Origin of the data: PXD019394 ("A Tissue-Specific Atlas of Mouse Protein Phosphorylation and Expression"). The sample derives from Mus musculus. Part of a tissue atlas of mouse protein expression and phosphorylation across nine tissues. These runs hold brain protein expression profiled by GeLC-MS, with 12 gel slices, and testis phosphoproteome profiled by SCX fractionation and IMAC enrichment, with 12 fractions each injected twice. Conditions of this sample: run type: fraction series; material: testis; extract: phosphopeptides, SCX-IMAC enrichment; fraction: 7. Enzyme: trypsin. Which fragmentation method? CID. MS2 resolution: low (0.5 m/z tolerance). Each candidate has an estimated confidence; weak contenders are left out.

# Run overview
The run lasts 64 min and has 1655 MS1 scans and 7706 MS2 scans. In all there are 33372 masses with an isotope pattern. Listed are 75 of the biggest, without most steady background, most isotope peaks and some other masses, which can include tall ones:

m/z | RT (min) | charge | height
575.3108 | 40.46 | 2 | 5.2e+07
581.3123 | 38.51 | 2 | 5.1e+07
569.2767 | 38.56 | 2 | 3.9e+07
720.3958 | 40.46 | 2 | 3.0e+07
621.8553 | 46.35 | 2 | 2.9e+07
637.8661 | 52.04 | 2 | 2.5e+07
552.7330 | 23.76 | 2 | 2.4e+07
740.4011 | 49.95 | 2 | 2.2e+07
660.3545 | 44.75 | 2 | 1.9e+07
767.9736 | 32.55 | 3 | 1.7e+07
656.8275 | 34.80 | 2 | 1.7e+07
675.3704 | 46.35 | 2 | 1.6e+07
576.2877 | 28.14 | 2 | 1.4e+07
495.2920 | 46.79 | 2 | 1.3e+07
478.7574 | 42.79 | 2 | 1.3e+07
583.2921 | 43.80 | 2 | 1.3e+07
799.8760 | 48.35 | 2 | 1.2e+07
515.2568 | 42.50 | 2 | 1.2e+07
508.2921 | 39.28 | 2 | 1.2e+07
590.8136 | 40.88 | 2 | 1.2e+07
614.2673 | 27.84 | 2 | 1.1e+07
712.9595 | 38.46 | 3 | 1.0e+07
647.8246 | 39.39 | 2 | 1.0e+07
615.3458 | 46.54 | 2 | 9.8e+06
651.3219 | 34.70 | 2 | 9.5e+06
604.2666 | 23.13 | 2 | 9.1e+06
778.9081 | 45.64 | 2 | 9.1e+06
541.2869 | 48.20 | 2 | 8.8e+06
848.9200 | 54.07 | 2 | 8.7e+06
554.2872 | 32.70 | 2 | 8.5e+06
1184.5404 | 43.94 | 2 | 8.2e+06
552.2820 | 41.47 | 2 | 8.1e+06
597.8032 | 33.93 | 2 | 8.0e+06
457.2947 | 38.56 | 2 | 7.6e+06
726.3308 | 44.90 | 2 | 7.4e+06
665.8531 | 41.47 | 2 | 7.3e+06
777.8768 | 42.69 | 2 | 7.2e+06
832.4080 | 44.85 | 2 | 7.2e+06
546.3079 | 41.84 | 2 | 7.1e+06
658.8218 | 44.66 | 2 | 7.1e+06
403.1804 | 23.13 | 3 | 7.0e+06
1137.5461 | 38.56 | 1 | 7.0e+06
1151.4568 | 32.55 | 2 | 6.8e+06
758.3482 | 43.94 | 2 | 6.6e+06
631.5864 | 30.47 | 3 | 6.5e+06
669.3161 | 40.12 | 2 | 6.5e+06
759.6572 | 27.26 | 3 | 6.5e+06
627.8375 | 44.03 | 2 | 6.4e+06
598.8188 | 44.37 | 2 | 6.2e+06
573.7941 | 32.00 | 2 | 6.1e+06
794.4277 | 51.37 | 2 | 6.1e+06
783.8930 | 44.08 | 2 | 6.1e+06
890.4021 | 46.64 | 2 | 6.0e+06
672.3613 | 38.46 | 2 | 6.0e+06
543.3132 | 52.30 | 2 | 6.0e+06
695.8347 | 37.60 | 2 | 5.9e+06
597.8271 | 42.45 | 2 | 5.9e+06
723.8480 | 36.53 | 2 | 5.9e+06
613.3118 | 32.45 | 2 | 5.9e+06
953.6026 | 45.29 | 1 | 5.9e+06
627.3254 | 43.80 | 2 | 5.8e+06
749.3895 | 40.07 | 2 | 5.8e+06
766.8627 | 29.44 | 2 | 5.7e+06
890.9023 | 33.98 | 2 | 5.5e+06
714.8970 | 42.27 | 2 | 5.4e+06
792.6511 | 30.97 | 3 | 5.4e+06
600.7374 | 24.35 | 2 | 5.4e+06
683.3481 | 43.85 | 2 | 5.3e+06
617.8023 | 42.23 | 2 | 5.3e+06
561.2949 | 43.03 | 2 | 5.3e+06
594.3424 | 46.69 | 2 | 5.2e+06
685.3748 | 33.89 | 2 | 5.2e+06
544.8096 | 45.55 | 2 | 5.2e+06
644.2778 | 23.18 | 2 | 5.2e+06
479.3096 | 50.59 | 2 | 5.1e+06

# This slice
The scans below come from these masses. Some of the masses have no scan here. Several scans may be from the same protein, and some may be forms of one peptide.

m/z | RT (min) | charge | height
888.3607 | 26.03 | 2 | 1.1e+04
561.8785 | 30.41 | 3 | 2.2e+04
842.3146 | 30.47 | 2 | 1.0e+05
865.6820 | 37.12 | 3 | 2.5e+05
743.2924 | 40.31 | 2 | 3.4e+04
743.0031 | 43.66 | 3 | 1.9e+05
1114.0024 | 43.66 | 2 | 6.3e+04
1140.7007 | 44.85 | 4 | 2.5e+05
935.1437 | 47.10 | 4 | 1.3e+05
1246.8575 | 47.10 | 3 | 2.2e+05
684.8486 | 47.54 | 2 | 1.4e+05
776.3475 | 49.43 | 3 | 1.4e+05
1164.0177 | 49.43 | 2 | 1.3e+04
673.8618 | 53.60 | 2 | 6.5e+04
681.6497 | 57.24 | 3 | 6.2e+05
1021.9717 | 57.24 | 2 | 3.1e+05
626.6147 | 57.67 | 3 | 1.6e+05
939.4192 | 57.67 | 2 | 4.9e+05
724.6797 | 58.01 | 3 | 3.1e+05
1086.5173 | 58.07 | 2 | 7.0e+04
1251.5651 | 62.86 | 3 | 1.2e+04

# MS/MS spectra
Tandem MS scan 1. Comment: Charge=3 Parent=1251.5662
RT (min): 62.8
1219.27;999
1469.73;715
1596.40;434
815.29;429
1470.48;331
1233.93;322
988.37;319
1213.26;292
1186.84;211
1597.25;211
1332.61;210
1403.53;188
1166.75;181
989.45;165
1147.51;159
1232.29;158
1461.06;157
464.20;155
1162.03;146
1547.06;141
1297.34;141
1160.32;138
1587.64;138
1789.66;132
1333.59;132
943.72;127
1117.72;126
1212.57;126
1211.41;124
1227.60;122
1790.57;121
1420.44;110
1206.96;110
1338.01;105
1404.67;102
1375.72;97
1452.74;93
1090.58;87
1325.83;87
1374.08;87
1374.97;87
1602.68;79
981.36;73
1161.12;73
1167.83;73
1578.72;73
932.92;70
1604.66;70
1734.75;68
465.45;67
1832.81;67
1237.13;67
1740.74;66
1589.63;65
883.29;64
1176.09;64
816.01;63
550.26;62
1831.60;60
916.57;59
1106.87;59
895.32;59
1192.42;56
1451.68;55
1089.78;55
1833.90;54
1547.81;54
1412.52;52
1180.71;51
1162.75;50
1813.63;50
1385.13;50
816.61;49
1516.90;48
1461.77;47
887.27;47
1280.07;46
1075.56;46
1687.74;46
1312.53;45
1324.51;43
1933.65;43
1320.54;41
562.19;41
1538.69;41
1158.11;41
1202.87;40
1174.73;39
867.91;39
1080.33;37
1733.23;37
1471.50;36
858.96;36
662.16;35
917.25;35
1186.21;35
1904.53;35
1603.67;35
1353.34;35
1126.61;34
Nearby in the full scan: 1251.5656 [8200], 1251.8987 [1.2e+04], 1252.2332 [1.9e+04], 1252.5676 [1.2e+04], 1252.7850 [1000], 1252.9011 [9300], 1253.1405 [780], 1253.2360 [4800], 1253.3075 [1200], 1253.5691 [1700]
Interpreted peaks: 550.26 [y4], 988.37 [y8], 1403.53 [y13], 1734.75 [y16 +MSI], 867.91 [y16 2+], 1469.73 [y27 2+], 1596.40 [y29 2+ +PR], 562.19 [b4], 815.29 [b6 +PR], 1604.66 [b13], 1211.41 [b21 2+], 1297.34 [b23 2+ +GD], 1789.66 [b32 2+], 1280.07 [y24-H3PO4 2+], 464.20 [b4-H3PO4], 895.32 [b7-NH3], 981.36 [b8-H2O], 1126.61 [b20-H3PO4 2+], 1162.03 [b21-H3PO4 2+], 1374.08 [b25-H2O 2+], 1740.74 [b32-H3PO4 2+], 1332.61 [y12 or b24 2+], 1461.06 [y27-NH3 2+ or y27-H2O 2+], 1219.27 [parent-H3PO4 3+], 989.45 [y8 M+1], 1404.67 [y13 M+1]
Shortlist:
1) [-17.0265]-QRLT[+79.9663]PRPSPS[+79.9663]PMIESTPMSIAGDATPLLDEMDR - 0.30
2) [-17.0265]-QRLT[+79.9663]PRPS[+79.9663]PSPMIESTPMSIAGDATPLLDEMDR - 0.30
3) [-17.0265]-QRLT[+79.9663]PRPSPSPMIES[+79.9663]TPMSIAGDATPLLDEMDR - 0.10
4) [-17.0265]-QRLT[+79.9663]PRPSPSPMIEST[+79.9663]PMSIAGDATPLLDEMDR - 0.10

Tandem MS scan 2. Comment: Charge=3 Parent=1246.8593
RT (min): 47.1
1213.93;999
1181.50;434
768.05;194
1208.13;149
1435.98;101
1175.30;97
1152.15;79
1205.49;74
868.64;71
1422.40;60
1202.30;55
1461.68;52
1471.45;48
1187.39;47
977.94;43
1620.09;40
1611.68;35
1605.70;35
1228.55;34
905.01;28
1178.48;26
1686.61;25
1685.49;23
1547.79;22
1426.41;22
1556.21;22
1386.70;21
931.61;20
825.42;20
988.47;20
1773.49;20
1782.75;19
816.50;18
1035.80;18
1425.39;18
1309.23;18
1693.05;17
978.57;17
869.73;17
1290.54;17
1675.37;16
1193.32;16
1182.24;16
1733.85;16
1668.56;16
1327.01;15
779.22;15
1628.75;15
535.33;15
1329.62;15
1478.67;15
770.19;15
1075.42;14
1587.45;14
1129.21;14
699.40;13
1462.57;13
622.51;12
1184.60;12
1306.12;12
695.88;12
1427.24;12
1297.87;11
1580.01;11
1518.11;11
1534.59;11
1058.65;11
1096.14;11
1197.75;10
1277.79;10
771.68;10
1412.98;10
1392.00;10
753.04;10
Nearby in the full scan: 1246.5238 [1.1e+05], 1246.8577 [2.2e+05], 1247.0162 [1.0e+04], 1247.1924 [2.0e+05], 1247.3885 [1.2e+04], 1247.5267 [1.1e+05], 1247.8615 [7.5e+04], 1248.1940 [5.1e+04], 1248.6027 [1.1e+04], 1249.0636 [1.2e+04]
Interpreted peaks: 931.61 [y8], 768.05 [y14 2+], 977.94 [y18 2+], 1205.49 [y22 2+], 1435.98 [y27 2+], 1461.68 [b28 2+], 1386.70 [y27-H3PO4 2+], 1422.40 [y28-H3PO4 2+], 1152.15 [y33-H3PO4 3+], 1685.49 [b17-H3PO4], 1556.21 [b31-H3PO4 2+], 1213.93 [parent-H3PO4 3+], 1686.61 [b17-H3PO4 M+1]
Shortlist:
1) SVS[+79.9663]KESVASMGADS[+79.9663]GDDFASDGSSSREDLSSQLLR with an M+1 precursor - 0.50
2) S[+79.9663]VSKESVASMGADS[+79.9663]GDDFASDGSSSREDLSSQLLR with an M+1 precursor - 0.40

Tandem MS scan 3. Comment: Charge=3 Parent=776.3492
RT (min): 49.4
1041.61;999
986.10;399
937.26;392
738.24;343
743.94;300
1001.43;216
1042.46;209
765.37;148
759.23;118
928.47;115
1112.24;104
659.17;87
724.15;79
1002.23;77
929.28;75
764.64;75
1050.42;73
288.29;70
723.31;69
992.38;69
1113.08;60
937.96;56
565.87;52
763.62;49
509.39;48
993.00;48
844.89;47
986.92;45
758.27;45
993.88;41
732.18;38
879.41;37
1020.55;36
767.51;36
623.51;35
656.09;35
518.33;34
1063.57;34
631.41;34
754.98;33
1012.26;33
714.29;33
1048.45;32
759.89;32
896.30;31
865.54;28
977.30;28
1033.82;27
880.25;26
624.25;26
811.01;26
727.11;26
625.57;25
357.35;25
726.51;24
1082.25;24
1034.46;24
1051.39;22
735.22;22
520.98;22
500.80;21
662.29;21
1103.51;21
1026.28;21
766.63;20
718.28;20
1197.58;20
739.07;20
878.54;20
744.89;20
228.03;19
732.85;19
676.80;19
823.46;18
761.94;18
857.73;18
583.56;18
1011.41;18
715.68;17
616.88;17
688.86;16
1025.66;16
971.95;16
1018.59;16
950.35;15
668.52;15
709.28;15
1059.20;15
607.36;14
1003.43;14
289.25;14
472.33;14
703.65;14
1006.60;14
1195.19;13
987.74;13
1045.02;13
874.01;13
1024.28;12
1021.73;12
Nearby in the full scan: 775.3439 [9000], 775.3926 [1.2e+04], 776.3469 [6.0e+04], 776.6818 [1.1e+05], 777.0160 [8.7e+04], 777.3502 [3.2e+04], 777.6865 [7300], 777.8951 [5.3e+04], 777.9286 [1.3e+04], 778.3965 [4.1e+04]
Interpreted peaks: 288.29 [y2 +IR], 518.33 [y4 +TE], 631.41 [y5 +I], 759.23 [y6 +K], 565.87 [y9 2+ +IEE], 623.51 [y10 2+ +D], 659.17 [y11 2+ +A], 844.89 [y14 2+ +DQE], 928.47 [y15 2+ +S[+79.9663]], 986.10 [y16 2+ +D], 1050.42 [y17 2+ +E], 738.24 [y18 3+ +L], 1082.25 [b9], 1020.55 [b17 2+], 879.41 [y15-H3PO4 2+], 937.26 [y16-H3PO4 2+], 1001.43 [y17-H3PO4 2+], 1041.61 [y17-H2O 2+], 743.94 [parent-H3PO4 3+]
Shortlist:
1) NLEDS[+79.9663]DQEADIEEKITEIR - 0.99

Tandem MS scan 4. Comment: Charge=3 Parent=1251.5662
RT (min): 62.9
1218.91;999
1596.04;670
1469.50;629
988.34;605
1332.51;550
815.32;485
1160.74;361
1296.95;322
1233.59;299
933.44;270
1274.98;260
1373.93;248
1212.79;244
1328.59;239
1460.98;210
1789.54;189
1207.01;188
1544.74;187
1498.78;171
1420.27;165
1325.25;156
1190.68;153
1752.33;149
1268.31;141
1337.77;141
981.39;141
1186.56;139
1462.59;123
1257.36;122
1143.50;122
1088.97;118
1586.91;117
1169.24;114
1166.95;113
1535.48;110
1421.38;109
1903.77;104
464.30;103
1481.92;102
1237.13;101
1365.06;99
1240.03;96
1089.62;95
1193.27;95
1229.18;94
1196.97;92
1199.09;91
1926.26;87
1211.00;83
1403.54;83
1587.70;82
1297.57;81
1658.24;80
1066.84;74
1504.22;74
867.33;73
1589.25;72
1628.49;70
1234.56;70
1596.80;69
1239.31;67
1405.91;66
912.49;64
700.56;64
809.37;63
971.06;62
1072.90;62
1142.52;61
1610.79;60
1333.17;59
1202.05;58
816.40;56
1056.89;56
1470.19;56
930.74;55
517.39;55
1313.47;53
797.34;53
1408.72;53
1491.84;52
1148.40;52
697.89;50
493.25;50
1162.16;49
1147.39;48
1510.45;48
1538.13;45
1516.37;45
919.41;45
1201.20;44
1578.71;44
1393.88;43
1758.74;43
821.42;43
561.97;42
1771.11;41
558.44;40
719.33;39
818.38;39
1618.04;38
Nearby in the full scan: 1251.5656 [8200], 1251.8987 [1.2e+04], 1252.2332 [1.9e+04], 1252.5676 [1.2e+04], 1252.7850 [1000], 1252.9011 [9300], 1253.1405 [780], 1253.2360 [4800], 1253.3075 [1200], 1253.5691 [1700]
Interpreted peaks: 988.34 [y8], 1089.62 [y9 +T], 1160.74 [y10 +A], 1332.51 [y12 +GD], 1403.54 [y13 +A], 1196.97 [y22 2+], 867.33 [b14 2+], 1211.00 [b21 2+], 1240.03 [b22 2+ +G], 1296.95 [b23 2+ +D], 1544.74 [b28 2+], 1789.54 [b32 2+], 1142.52 [y10-H2O], 1143.50 [y10-NH3], 1498.78 [y14-H2O], 1328.59 [y25-H3PO4 2+], 464.30 [b4-H2O], 815.32 [b7-NH3], 981.39 [b8-H2O], 818.38 [b14-H3PO4 2+], 1903.77 [b16-H2O], 912.49 [b16-H3PO4 2+], 1162.16 [b21-H3PO4 2+], 1202.05 [b21-H2O 2+], 1190.68 [b22-H3PO4 2+], 1618.04 [b30-H3PO4 2+], 1166.95 [b20-NH3 2+ or b20-H2O 2+], 1460.98 [y26 2+ or y27-H3PO4 2+], 1218.91 [parent-H3PO4 3+], 816.40 [b7-NH3 M+1]
Shortlist:
1) [-17.0265]-QRLTPRPS[+79.9663]PS[+79.9663]PMIESTPMSIAGDATPLLDEMDR - 0.35
2) [-17.0265]-QRLT[+79.9663]PRPS[+79.9663]PSPMIESTPMSIAGDATPLLDEMDR - 0.25
3) [-17.0265]-QRLT[+79.9663]PRPSPS[+79.9663]PMIESTPMSIAGDATPLLDEMDR - 0.10
4) [-17.0265]-QRLTPRPSPS[+79.9663]PMIEST[+79.9663]PMSIAGDATPLLDEMDR - 0.10

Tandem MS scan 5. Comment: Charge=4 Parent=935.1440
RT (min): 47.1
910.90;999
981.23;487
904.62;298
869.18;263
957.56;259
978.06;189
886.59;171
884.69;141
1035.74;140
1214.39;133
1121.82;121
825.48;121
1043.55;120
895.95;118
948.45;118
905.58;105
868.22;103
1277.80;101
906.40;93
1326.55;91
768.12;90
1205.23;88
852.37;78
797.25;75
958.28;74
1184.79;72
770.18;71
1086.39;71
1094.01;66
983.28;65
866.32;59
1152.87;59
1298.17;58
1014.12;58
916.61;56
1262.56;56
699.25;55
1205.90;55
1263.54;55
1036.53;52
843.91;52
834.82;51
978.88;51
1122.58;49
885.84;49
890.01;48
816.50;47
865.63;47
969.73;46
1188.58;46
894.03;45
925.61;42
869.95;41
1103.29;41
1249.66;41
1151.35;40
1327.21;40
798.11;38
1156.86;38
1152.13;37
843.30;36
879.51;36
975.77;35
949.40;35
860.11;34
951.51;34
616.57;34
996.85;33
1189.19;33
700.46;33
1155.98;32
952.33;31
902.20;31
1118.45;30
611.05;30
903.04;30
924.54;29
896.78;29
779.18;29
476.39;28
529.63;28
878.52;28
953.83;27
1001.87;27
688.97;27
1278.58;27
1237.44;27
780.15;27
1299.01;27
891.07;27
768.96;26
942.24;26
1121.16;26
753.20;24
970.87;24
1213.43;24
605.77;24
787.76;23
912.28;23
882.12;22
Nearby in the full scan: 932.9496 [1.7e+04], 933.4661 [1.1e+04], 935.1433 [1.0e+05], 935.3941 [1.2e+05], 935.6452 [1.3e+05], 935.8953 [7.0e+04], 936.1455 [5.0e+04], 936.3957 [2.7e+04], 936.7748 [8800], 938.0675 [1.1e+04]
Interpreted peaks: 816.50 [y7], 825.48 [y15 2+], 869.18 [y16 2+ +S], 904.62 [y17 2+ +A], 978.06 [y18 2+ +F], 1205.23 [y22 2+], 1326.55 [y25 2+ +GAD], 884.69 [y25 3+], 981.23 [y28 3+ +ASM], 797.25 [b7], 868.22 [b8 +A], 1086.39 [b10 +SM], 1214.39 [b12 +GA], 1277.80 [y25-H3PO4 2+], 699.25 [b7-H3PO4], 843.30 [b17-H3PO4 2+], 768.12 [y14 2+ or b15-H2O 2+], 957.56 [y27 3+ or b18-NH3 2+], 1035.74 [y19 2+ or b20-H2O 2+], 1043.55 [y9-NH3 or y30 3+], 1121.82 [y21 2+ or b22-H2O 2+], 910.90 [parent-H3PO4 4+], 798.11 [b7 M+1]
Shortlist:
1) SVS[+79.9663]KESVASMGADS[+79.9663]GDDFASDGSSSREDLSSQLLR - 0.35
2) S[+79.9663]VSKESVASMGADS[+79.9663]GDDFASDGSSSREDLSSQLLR - 0.35
3) SVSKES[+79.9663]VASMGADS[+79.9663]GDDFASDGSSSREDLSSQLLR - 0.20
4) SVSKESVAS[+79.9663]MGADS[+79.9663]GDDFASDGSSSREDLSSQLLR - 0.05

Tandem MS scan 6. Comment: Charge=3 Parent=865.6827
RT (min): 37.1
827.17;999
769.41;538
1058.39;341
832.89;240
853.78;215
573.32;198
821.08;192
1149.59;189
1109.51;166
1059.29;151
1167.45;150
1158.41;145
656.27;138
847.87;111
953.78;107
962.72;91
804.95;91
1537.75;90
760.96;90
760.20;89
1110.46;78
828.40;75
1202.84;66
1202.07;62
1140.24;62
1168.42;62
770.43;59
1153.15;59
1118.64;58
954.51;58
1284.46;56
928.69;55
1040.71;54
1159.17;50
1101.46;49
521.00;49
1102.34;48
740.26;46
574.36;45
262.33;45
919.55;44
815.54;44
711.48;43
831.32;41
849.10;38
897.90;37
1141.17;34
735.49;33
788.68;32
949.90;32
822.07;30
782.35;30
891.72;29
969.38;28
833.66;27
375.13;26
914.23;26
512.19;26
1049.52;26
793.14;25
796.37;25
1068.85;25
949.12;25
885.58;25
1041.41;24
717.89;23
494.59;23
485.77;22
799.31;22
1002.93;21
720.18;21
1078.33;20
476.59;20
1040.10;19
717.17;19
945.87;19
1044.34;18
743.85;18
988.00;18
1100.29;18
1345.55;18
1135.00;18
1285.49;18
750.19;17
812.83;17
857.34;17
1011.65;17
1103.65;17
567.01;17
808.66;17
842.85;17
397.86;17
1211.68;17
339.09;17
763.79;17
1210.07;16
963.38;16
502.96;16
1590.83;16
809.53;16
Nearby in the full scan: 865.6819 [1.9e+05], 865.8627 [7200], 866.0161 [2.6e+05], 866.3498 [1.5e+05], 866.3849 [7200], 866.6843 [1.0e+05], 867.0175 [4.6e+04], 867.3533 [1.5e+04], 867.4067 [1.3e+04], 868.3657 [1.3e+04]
Interpreted peaks: 262.33 [y2 +SR], 375.13 [y3 +L], 573.32 [y5 +PT], 740.26 [y6 +S[+79.9663]], 1109.51 [y9 +S[+79.9663]DS], 656.27 [y11 2+ +TT], 1537.75 [y13 +PE], 769.41 [y13 2+], 804.95 [y14 2+ +A], 1049.52 [y19 2+], 1058.39 [b11], 1284.46 [b13 +PE], 1167.45 [b22 2+], 760.20 [y13-H2O 2+], 799.31 [y15-H3PO4 2+], 1101.46 [y21-H3PO4 2+], 969.38 [b10-H2O], 962.72 [b19-H3PO4 2+], 1118.64 [b22-H3PO4 2+], 1158.41 [b22-H2O 2+], 827.17 [y7 or b16 2+], 574.36 [y5 M+1], 1059.29 [b11 M+1], 1110.46 [y9 M+1], 1285.49 [b13 M+1]
Shortlist:
1) HTGMASIDSSAPETTS[+79.9663]DSS[+79.9663]PTLSR - 0.45
2) HTGMASIDSSAPETTSDS[+79.9663]S[+79.9663]PTLSR - 0.40

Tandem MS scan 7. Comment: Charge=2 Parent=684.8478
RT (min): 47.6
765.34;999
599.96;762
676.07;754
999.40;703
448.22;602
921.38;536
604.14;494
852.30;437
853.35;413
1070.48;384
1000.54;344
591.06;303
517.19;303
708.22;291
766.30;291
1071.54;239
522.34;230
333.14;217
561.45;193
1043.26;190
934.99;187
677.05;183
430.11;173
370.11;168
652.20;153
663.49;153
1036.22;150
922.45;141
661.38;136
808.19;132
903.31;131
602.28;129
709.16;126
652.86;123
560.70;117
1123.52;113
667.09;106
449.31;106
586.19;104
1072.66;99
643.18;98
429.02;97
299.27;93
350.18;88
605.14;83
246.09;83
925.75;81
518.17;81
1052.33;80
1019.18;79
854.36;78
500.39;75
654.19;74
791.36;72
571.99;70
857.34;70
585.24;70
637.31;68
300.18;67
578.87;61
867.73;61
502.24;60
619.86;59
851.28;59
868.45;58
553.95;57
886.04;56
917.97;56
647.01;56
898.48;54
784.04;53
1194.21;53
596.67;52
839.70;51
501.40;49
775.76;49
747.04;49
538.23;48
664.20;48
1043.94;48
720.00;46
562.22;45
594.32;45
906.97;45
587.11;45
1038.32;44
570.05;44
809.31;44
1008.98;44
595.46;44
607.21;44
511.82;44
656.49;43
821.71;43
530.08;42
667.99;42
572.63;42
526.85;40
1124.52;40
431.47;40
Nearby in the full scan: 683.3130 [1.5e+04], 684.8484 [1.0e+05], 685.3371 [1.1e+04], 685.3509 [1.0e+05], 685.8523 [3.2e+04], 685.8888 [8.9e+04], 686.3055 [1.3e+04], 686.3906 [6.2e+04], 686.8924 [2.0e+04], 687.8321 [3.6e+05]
Interpreted peaks: 246.09 [y2 +AR], 333.14 [y3 +S], 448.22 [y4 +D], 708.22 [y6 +FI], 765.34 [y7 +G], 852.30 [y8 +S], 999.40 [y9 +F], 1070.48 [y10 +A], 599.96 [y11 2+ +Q], 370.11 [b4], 517.19 [b5 +F], 604.14 [b6 +S], 661.38 [b7 +G], 808.19 [b8 +F], 921.38 [b9 +I], 1123.52 [b11 +DS], 430.11 [y4-H2O], 586.19 [b6-H2O], 643.18 [b7-H2O], 791.36 [b8-NH3], 903.31 [b9-H2O], 676.07 [parent-H2O 2+], 449.31 [y4 M+1], 518.17 [b5 M+1], 605.14 [b6 M+1], 709.16 [y6 M+1], 766.30 [y7 M+1], 809.31 [b8 M+1], 922.45 [b9 M+1], 1000.54 [y9 M+1], 1071.54 [y10 M+1], 1124.52 [b11 M+1]
Shortlist:
1) AVQAFSGFIDSAR - 0.99

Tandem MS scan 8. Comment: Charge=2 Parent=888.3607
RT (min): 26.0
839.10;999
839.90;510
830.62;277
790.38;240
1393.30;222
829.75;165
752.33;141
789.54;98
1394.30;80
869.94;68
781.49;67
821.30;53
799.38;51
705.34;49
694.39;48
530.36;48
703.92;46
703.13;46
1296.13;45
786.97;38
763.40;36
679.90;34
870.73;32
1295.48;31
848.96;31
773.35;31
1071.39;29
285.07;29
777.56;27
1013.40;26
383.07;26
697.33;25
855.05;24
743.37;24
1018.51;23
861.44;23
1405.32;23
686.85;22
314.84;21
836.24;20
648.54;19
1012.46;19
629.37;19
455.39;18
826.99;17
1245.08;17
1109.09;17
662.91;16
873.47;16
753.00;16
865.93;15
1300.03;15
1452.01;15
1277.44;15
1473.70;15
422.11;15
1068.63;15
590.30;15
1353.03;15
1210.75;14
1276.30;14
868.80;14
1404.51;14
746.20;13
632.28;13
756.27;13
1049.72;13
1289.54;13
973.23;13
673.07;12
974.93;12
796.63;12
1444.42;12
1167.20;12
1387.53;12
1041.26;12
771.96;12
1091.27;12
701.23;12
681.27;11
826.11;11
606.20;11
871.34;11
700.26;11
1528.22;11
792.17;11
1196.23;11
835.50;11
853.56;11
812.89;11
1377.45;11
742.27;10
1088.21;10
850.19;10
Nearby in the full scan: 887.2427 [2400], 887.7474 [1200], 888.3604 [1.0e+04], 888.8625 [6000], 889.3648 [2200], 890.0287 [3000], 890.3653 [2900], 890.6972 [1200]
Interpreted peaks: 1296.13 [y12], 1393.30 [y13 +P], 697.33 [y13 2+], 383.07 [b3 +SKS[+79.9663]], 705.34 [b6 +PPK], 752.33 [b14 2+], 973.23 [y10-H3PO4], 1295.48 [y13-H3PO4], 285.07 [b3-H3PO4], 694.39 [b7-H3PO4], 1405.32 [b14-H3PO4], 839.10 [parent-H3PO4 2+], 1394.30 [y13 M+1]
Shortlist:
1) SKS[+79.9663]PPKSPEEEGAVS[+79.9663]S - 0.55
2) S[+79.9663]KSPPKSPEEEGAVS[+79.9663]S - 0.35
3) SKS[+79.9663]PPKSPEEEGAVSS[+79.9663] - 0.05

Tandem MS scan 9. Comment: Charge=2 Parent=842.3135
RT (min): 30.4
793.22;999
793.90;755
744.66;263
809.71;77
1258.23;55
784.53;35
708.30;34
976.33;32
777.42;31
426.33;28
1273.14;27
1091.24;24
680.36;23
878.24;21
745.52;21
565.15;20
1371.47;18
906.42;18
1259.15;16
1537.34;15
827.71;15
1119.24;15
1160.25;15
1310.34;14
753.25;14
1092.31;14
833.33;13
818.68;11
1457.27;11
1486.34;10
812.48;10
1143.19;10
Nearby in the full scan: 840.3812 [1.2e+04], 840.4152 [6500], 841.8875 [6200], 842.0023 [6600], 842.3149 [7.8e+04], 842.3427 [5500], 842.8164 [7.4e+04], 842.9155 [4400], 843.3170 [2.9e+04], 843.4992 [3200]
Interpreted peaks: 1091.24 [y8], 1258.23 [y9 +S[+79.9663]], 426.33 [b4], 708.30 [b6 +S[+79.9663]D], 878.24 [y7-H3PO4], 1160.25 [y9-H3PO4], 777.42 [b7-H3PO4], 906.42 [b8-H3PO4], 1310.34 [b11-H3PO4], 793.22 [parent-H3PO4 2+], 1092.31 [y8 M+1], 1259.15 [y9 M+1]
Shortlist:
1) AKILS[+79.9663]DS[+79.9663]EDC[+57.0215]EEK - 0.99

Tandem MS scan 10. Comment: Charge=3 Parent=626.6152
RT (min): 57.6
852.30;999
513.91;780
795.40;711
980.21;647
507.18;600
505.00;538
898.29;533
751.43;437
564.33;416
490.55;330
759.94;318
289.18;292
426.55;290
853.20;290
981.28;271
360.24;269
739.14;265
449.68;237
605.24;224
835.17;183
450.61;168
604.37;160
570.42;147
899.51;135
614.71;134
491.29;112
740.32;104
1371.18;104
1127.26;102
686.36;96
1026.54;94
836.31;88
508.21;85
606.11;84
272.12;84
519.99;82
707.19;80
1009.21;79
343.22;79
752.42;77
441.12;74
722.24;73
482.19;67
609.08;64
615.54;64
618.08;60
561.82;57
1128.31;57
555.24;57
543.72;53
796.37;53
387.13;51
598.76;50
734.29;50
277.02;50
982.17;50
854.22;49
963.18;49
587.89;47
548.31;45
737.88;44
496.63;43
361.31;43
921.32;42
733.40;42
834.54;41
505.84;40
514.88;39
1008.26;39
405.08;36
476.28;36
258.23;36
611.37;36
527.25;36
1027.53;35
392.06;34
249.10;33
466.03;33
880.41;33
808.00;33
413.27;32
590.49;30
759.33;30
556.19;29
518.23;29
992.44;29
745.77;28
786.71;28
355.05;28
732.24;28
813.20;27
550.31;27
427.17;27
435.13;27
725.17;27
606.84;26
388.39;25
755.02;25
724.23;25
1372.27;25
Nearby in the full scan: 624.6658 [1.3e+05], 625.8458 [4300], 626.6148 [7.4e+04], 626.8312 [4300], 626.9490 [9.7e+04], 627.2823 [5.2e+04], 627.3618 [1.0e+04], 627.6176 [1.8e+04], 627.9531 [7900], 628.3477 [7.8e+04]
Interpreted peaks: 289.18 [y2 +NR], 360.24 [y3 +A], 507.18 [y4 +F], 751.43 [y6 +ED], 898.29 [y7 +F], 449.68 [y7 2+], 1026.54 [y8 +Q], 513.91 [y8 2+], 570.42 [y9 2+ +I], 707.19 [y11 2+ +C[+57.0215]L], 466.03 [b4], 739.14 [b6 +C[+57.0215]L], 426.55 [b7 2+ +I], 980.21 [b8 +Q], 490.55 [b8 2+], 1127.26 [b9 +F], 564.33 [b9 2+], 686.36 [b11 2+ +ED], 759.94 [b12 2+ +F], 795.40 [b13 2+ +A], 272.12 [y2-NH3], 605.24 [y5-NH3], 734.29 [y6-NH3], 609.08 [b5-NH3], 722.24 [b6-NH3], 852.30 [b7 or b14 2+], 361.31 [y3 M+1], 508.21 [y4 M+1], 606.11 [y5-NH3 M+1], 740.32 [b6 M+1], 752.42 [y6 M+1], 981.28 [b8 M+1], 1027.53 [y8 M+1], 1128.31 [b9 M+1]
Shortlist:
1) YGMNC[+57.0215]LIQFEDFANR - 0.99

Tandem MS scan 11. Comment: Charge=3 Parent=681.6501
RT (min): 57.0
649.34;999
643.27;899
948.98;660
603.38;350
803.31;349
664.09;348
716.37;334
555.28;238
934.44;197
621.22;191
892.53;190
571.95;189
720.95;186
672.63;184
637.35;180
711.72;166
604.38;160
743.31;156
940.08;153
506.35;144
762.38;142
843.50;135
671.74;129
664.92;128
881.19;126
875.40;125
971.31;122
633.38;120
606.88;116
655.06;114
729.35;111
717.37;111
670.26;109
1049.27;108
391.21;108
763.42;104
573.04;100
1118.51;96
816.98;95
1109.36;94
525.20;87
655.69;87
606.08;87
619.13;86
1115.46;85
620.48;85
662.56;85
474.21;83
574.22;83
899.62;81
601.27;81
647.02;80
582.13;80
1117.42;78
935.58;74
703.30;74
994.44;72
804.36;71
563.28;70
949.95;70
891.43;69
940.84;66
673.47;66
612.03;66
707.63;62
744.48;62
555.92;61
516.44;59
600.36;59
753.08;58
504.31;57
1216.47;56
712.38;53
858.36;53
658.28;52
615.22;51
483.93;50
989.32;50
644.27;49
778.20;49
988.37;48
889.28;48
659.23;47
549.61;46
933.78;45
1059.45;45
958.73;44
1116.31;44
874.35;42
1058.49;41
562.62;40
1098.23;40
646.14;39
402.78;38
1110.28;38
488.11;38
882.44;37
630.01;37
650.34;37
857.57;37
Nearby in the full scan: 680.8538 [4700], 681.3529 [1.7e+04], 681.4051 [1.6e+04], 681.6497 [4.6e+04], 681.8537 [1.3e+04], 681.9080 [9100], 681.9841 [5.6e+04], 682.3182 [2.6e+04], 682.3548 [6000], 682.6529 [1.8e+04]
Interpreted peaks: 488.11 [y4], 603.38 [y5 +D], 716.37 [y6 +L], 803.31 [y7 +S], 934.44 [y8 +M], 703.30 [y12 2+], 816.98 [y14 2+ +NL], 753.08 [b6], 994.44 [b8 +KI], 1109.36 [b9 +D], 555.28 [b9 2+], 664.09 [b11 2+ +MS], 720.95 [b12 2+ +L], 892.53 [b15 2+ +DDI], 948.98 [b16 2+ +I], 506.35 [b9-H3PO4 2+], 571.95 [b10-H3PO4 2+], 615.22 [b11-H3PO4 2+], 671.74 [b12-H3PO4 2+], 729.35 [b13-H3PO4 2+], 843.50 [b15-H3PO4 2+], 940.08 [b16-H2O 2+], 525.20 [b4 or y9 2+], 582.13 [y10 2+ or y15-H2O 3+], 621.22 [b5-NH3 or b10 2+], 649.34 [parent-H3PO4 3+], 604.38 [y5 M+1], 717.37 [y6 M+1], 804.36 [y7 M+1], 935.58 [y8 M+1], 1110.28 [b9 M+1]
Shortlist:
1) S[+79.9663]NENLDKIDMSLDDIIK - 0.99

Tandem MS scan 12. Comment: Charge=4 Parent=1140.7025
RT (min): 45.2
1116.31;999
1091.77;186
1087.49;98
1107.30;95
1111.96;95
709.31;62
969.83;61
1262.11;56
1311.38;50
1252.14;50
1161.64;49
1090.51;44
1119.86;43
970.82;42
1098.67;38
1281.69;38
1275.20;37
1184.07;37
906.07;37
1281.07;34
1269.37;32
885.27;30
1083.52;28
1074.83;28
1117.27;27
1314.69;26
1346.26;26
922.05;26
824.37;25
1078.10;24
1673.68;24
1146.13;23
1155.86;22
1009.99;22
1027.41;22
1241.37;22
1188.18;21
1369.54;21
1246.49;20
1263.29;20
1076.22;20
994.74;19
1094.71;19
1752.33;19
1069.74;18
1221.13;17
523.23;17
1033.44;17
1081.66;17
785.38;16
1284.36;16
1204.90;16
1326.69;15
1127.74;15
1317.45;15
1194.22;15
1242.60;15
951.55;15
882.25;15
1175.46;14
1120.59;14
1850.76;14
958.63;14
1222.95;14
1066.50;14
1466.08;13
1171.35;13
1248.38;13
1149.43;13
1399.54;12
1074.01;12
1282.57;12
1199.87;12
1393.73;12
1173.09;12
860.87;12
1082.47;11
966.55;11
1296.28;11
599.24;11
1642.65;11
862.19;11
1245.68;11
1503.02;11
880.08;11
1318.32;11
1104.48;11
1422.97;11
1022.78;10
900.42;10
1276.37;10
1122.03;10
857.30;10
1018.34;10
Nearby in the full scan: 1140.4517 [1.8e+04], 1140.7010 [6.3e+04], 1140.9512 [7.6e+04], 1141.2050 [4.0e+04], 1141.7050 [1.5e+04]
Interpreted peaks: 709.31 [y5], 824.37 [y6 +D], 1241.37 [y10], 906.07 [y16 2+], 1184.07 [y21 2+], 1161.64 [b20 2+], 1111.96 [b20-H3PO4 2+], 1155.86 [b21-H3PO4 2+], 1262.11 [b23-H3PO4 2+], 1116.31 [parent-H3PO4 4+]
Shortlist:
1) APVGTDDEDS[+79.9663]GS[+79.9663]ATWEEREESPDKPGSPC[+57.0215]ASC[+57.0215]GLDGQWYR with an M+1 precursor - 0.25
2) APVGTDDEDS[+79.9663]GSAT[+79.9663]WEEREESPDKPGSPC[+57.0215]ASC[+57.0215]GLDGQWYR with an M+1 precursor - 0.25
3) APVGTDDEDSGS[+79.9663]AT[+79.9663]WEEREESPDKPGSPC[+57.0215]ASC[+57.0215]GLDGQWYR with an M+1 precursor - 0.15
4) APVGTDDEDS[+79.9663]GSATWEEREES[+79.9663]PDKPGSPC[+57.0215]ASC[+57.0215]GLDGQWYR with an M+1 precursor - 0.10

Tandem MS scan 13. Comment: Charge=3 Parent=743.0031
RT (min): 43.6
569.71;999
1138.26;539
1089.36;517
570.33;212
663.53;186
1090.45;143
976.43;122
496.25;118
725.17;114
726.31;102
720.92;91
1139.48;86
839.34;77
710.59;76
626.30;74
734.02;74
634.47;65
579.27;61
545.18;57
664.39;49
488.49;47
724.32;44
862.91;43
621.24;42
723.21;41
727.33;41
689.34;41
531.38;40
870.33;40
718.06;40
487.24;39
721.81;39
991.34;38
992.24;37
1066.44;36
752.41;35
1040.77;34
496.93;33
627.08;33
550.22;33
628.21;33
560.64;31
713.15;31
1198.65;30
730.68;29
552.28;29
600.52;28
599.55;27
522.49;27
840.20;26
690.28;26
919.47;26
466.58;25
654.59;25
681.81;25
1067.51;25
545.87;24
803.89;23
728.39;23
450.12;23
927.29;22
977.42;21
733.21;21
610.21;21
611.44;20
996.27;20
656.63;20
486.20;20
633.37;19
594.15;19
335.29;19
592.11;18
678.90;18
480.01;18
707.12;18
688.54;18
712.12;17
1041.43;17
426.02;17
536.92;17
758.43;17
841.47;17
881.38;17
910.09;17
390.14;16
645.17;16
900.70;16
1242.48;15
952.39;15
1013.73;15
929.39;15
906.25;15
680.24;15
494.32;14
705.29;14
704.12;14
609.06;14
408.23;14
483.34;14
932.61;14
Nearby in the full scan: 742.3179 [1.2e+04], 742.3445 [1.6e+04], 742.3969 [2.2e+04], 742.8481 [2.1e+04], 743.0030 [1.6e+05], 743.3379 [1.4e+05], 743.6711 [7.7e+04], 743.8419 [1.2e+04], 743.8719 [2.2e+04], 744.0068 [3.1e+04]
Interpreted peaks: 550.22 [y4], 621.24 [y5 +A], 1138.26 [y9], 569.71 [y9 2+], 626.30 [y10 2+ +L], 1089.36 [b10], 803.89 [b14 2+], 839.34 [b15 2+ +A], 1040.77 [b18 2+ +C[+57.0215]NE], 496.25 [b10-H3PO4 2+], 689.34 [b13-H3PO4 2+], 870.33 [b16-H3PO4 2+], 927.29 [b17-H3PO4 2+], 976.43 [b9 or b17 2+], 1090.45 [b10 M+1]
Shortlist:
1) ALGS[+79.9663]PTKQLLPC[+57.0215]EMAC[+57.0215]NEK - 0.90
2) ALGSPT[+79.9663]KQLLPC[+57.0215]EMAC[+57.0215]NEK - 0.05

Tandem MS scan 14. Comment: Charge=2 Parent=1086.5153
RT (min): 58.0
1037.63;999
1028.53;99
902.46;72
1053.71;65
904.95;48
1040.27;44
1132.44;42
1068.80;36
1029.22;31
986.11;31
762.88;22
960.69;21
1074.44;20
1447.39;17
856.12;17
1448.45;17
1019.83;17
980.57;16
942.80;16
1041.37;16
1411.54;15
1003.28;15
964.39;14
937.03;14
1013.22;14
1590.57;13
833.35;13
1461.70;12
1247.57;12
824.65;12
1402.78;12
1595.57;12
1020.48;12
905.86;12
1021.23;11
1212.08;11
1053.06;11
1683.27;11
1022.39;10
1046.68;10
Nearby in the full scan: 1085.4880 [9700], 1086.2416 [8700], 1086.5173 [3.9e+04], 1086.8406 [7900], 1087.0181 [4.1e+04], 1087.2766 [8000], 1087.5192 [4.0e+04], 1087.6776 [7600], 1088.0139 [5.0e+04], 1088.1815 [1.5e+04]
Interpreted peaks: 1132.44 [y10], 902.46 [y16 2+], 986.11 [y17 2+ +S[+79.9663]], 1040.27 [b9], 762.88 [b13 2+], 1037.63 [parent-H3PO4 2+], 1041.37 [b9 M+1]
Shortlist:
1) SNS[+79.9663]GRELTDEEILASVMIK - 0.90
2) S[+79.9663]NSGRELTDEEILASVMIK - 0.05

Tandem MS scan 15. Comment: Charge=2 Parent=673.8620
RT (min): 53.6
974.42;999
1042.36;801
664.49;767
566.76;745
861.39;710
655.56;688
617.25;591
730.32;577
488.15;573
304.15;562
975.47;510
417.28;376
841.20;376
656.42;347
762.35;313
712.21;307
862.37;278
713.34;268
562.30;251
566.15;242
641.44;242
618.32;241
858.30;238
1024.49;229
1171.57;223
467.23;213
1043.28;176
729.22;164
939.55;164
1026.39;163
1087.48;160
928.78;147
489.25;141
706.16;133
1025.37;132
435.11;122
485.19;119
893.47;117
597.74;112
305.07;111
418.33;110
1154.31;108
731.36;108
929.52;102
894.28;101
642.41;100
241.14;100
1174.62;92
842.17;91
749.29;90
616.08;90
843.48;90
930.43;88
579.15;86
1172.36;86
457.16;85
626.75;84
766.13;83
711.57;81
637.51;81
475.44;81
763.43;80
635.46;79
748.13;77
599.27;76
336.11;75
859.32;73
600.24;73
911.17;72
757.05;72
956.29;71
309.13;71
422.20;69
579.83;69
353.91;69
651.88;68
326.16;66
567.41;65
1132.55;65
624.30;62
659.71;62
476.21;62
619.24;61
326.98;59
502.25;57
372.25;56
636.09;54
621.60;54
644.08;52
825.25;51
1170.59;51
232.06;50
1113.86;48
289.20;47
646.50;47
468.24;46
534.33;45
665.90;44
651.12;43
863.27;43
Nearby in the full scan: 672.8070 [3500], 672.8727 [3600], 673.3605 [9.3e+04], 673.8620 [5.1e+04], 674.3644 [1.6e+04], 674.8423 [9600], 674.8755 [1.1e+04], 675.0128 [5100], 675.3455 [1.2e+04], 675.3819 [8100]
Interpreted peaks: 304.15 [y2 +ER], 417.28 [y3 +L], 488.15 [y4 +A], 617.25 [y5 +E], 730.32 [y6 +L], 861.39 [y7 +M], 974.42 [y8 +I], 1087.48 [y9 +I], 1174.62 [y10 +S], 372.25 [b4], 485.19 [b5 +I], 616.08 [b6 +M], 729.22 [b7 +L], 858.30 [b8 +E], 929.52 [b9 +A], 1042.36 [b10 +L], 1171.57 [b11 +E], 241.14 [b3-H2O], 467.23 [b5-H2O], 1024.49 [b10-H2O], 457.16 [a5], 664.49 [parent-H2O 2+], 418.33 [y3 M+1], 489.25 [y4 M+1], 618.32 [y5 M+1], 731.36 [y6 M+1], 859.32 [b8 M+1], 862.37 [y7 M+1], 975.47 [y8 M+1], 1025.37 [b10-H2O M+1], 1043.28 [b10 M+1]
Shortlist:
1) GNSIIMLEALER with an M+1 precursor - 0.90

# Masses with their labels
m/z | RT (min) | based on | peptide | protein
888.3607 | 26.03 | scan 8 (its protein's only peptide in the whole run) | SKS[+79.9663]PPKSPEEEGAVS[+79.9663]S (site uncertain) | Srsf2 (rests on one peptide)
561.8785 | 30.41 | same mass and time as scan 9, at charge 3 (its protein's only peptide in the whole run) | AKILS[+79.9663]DS[+79.9663]EDC[+57.0215]EEK | Brwd1 (rests on one peptide)
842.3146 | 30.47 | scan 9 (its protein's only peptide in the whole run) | AKILS[+79.9663]DS[+79.9663]EDC[+57.0215]EEK | Brwd1 (rests on one peptide)
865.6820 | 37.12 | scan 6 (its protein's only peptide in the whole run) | HTGMASIDSSAPETTS[+79.9663]DSS[+79.9663]PTLSR (site uncertain) | Zswim8 (rests on one peptide)
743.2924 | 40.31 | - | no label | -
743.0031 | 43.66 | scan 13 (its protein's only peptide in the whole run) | ALGS[+79.9663]PTKQLLPC[+57.0215]EMAC[+57.0215]NEK (site uncertain) | Nans (rests on one peptide)
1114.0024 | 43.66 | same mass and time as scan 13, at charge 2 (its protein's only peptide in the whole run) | ALGS[+79.9663]PTKQLLPC[+57.0215]EMAC[+57.0215]NEK (site uncertain) | Nans (rests on one peptide)
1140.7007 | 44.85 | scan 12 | APVGTDDEDS[+79.9663]GS[+79.9663]ATWEEREESPDKPGSPC[+57.0215]ASC[+57.0215]GLDGQWYR with an M+1 precursor (only a guess) | Tdrd6, if the peptide is right
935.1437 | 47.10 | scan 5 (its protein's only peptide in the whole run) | SVS[+79.9663]KESVASMGADS[+79.9663]GDDFASDGSSSREDLSSQLLR (site uncertain) | Golga1 (rests on one peptide)
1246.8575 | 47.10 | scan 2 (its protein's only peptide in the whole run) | SVS[+79.9663]KESVASMGADS[+79.9663]GDDFASDGSSSREDLSSQLLR with an M+1 precursor (site uncertain) | Golga1 (rests on one peptide)
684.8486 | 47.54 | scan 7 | AVQAFSGFIDSAR | Tdrd6
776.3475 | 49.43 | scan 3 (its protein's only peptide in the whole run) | NLEDS[+79.9663]DQEADIEEKITEIR | Smco2 (rests on one peptide)
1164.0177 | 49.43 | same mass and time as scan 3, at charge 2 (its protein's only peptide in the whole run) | NLEDS[+79.9663]DQEADIEEKITEIR | Smco2 (rests on one peptide)
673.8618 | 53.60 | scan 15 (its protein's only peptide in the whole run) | GNSIIMLEALER with an M+1 precursor | Snrpg (rests on one peptide)
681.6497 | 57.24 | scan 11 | S[+79.9663]NENLDKIDMSLDDIIK | Fyttd1
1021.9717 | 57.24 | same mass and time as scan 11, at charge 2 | S[+79.9663]NENLDKIDMSLDDIIK | Fyttd1
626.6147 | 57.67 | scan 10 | YGMNC[+57.0215]LIQFEDFANR | Me1
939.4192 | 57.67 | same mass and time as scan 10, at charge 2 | YGMNC[+57.0215]LIQFEDFANR | Me1
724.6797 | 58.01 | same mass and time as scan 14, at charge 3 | SNS[+79.9663]GRELTDEEILASVMIK (site uncertain) | Wdr44
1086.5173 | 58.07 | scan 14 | SNS[+79.9663]GRELTDEEILASVMIK (site uncertain) | Wdr44
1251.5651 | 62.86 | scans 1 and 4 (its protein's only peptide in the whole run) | [-17.0265]-QRLTPRPS[+79.9663]PS[+79.9663]PMIESTPMSIAGDATPLLDEMDR (only a guess) | Supt6h, if the peptide is right (rests on one peptide)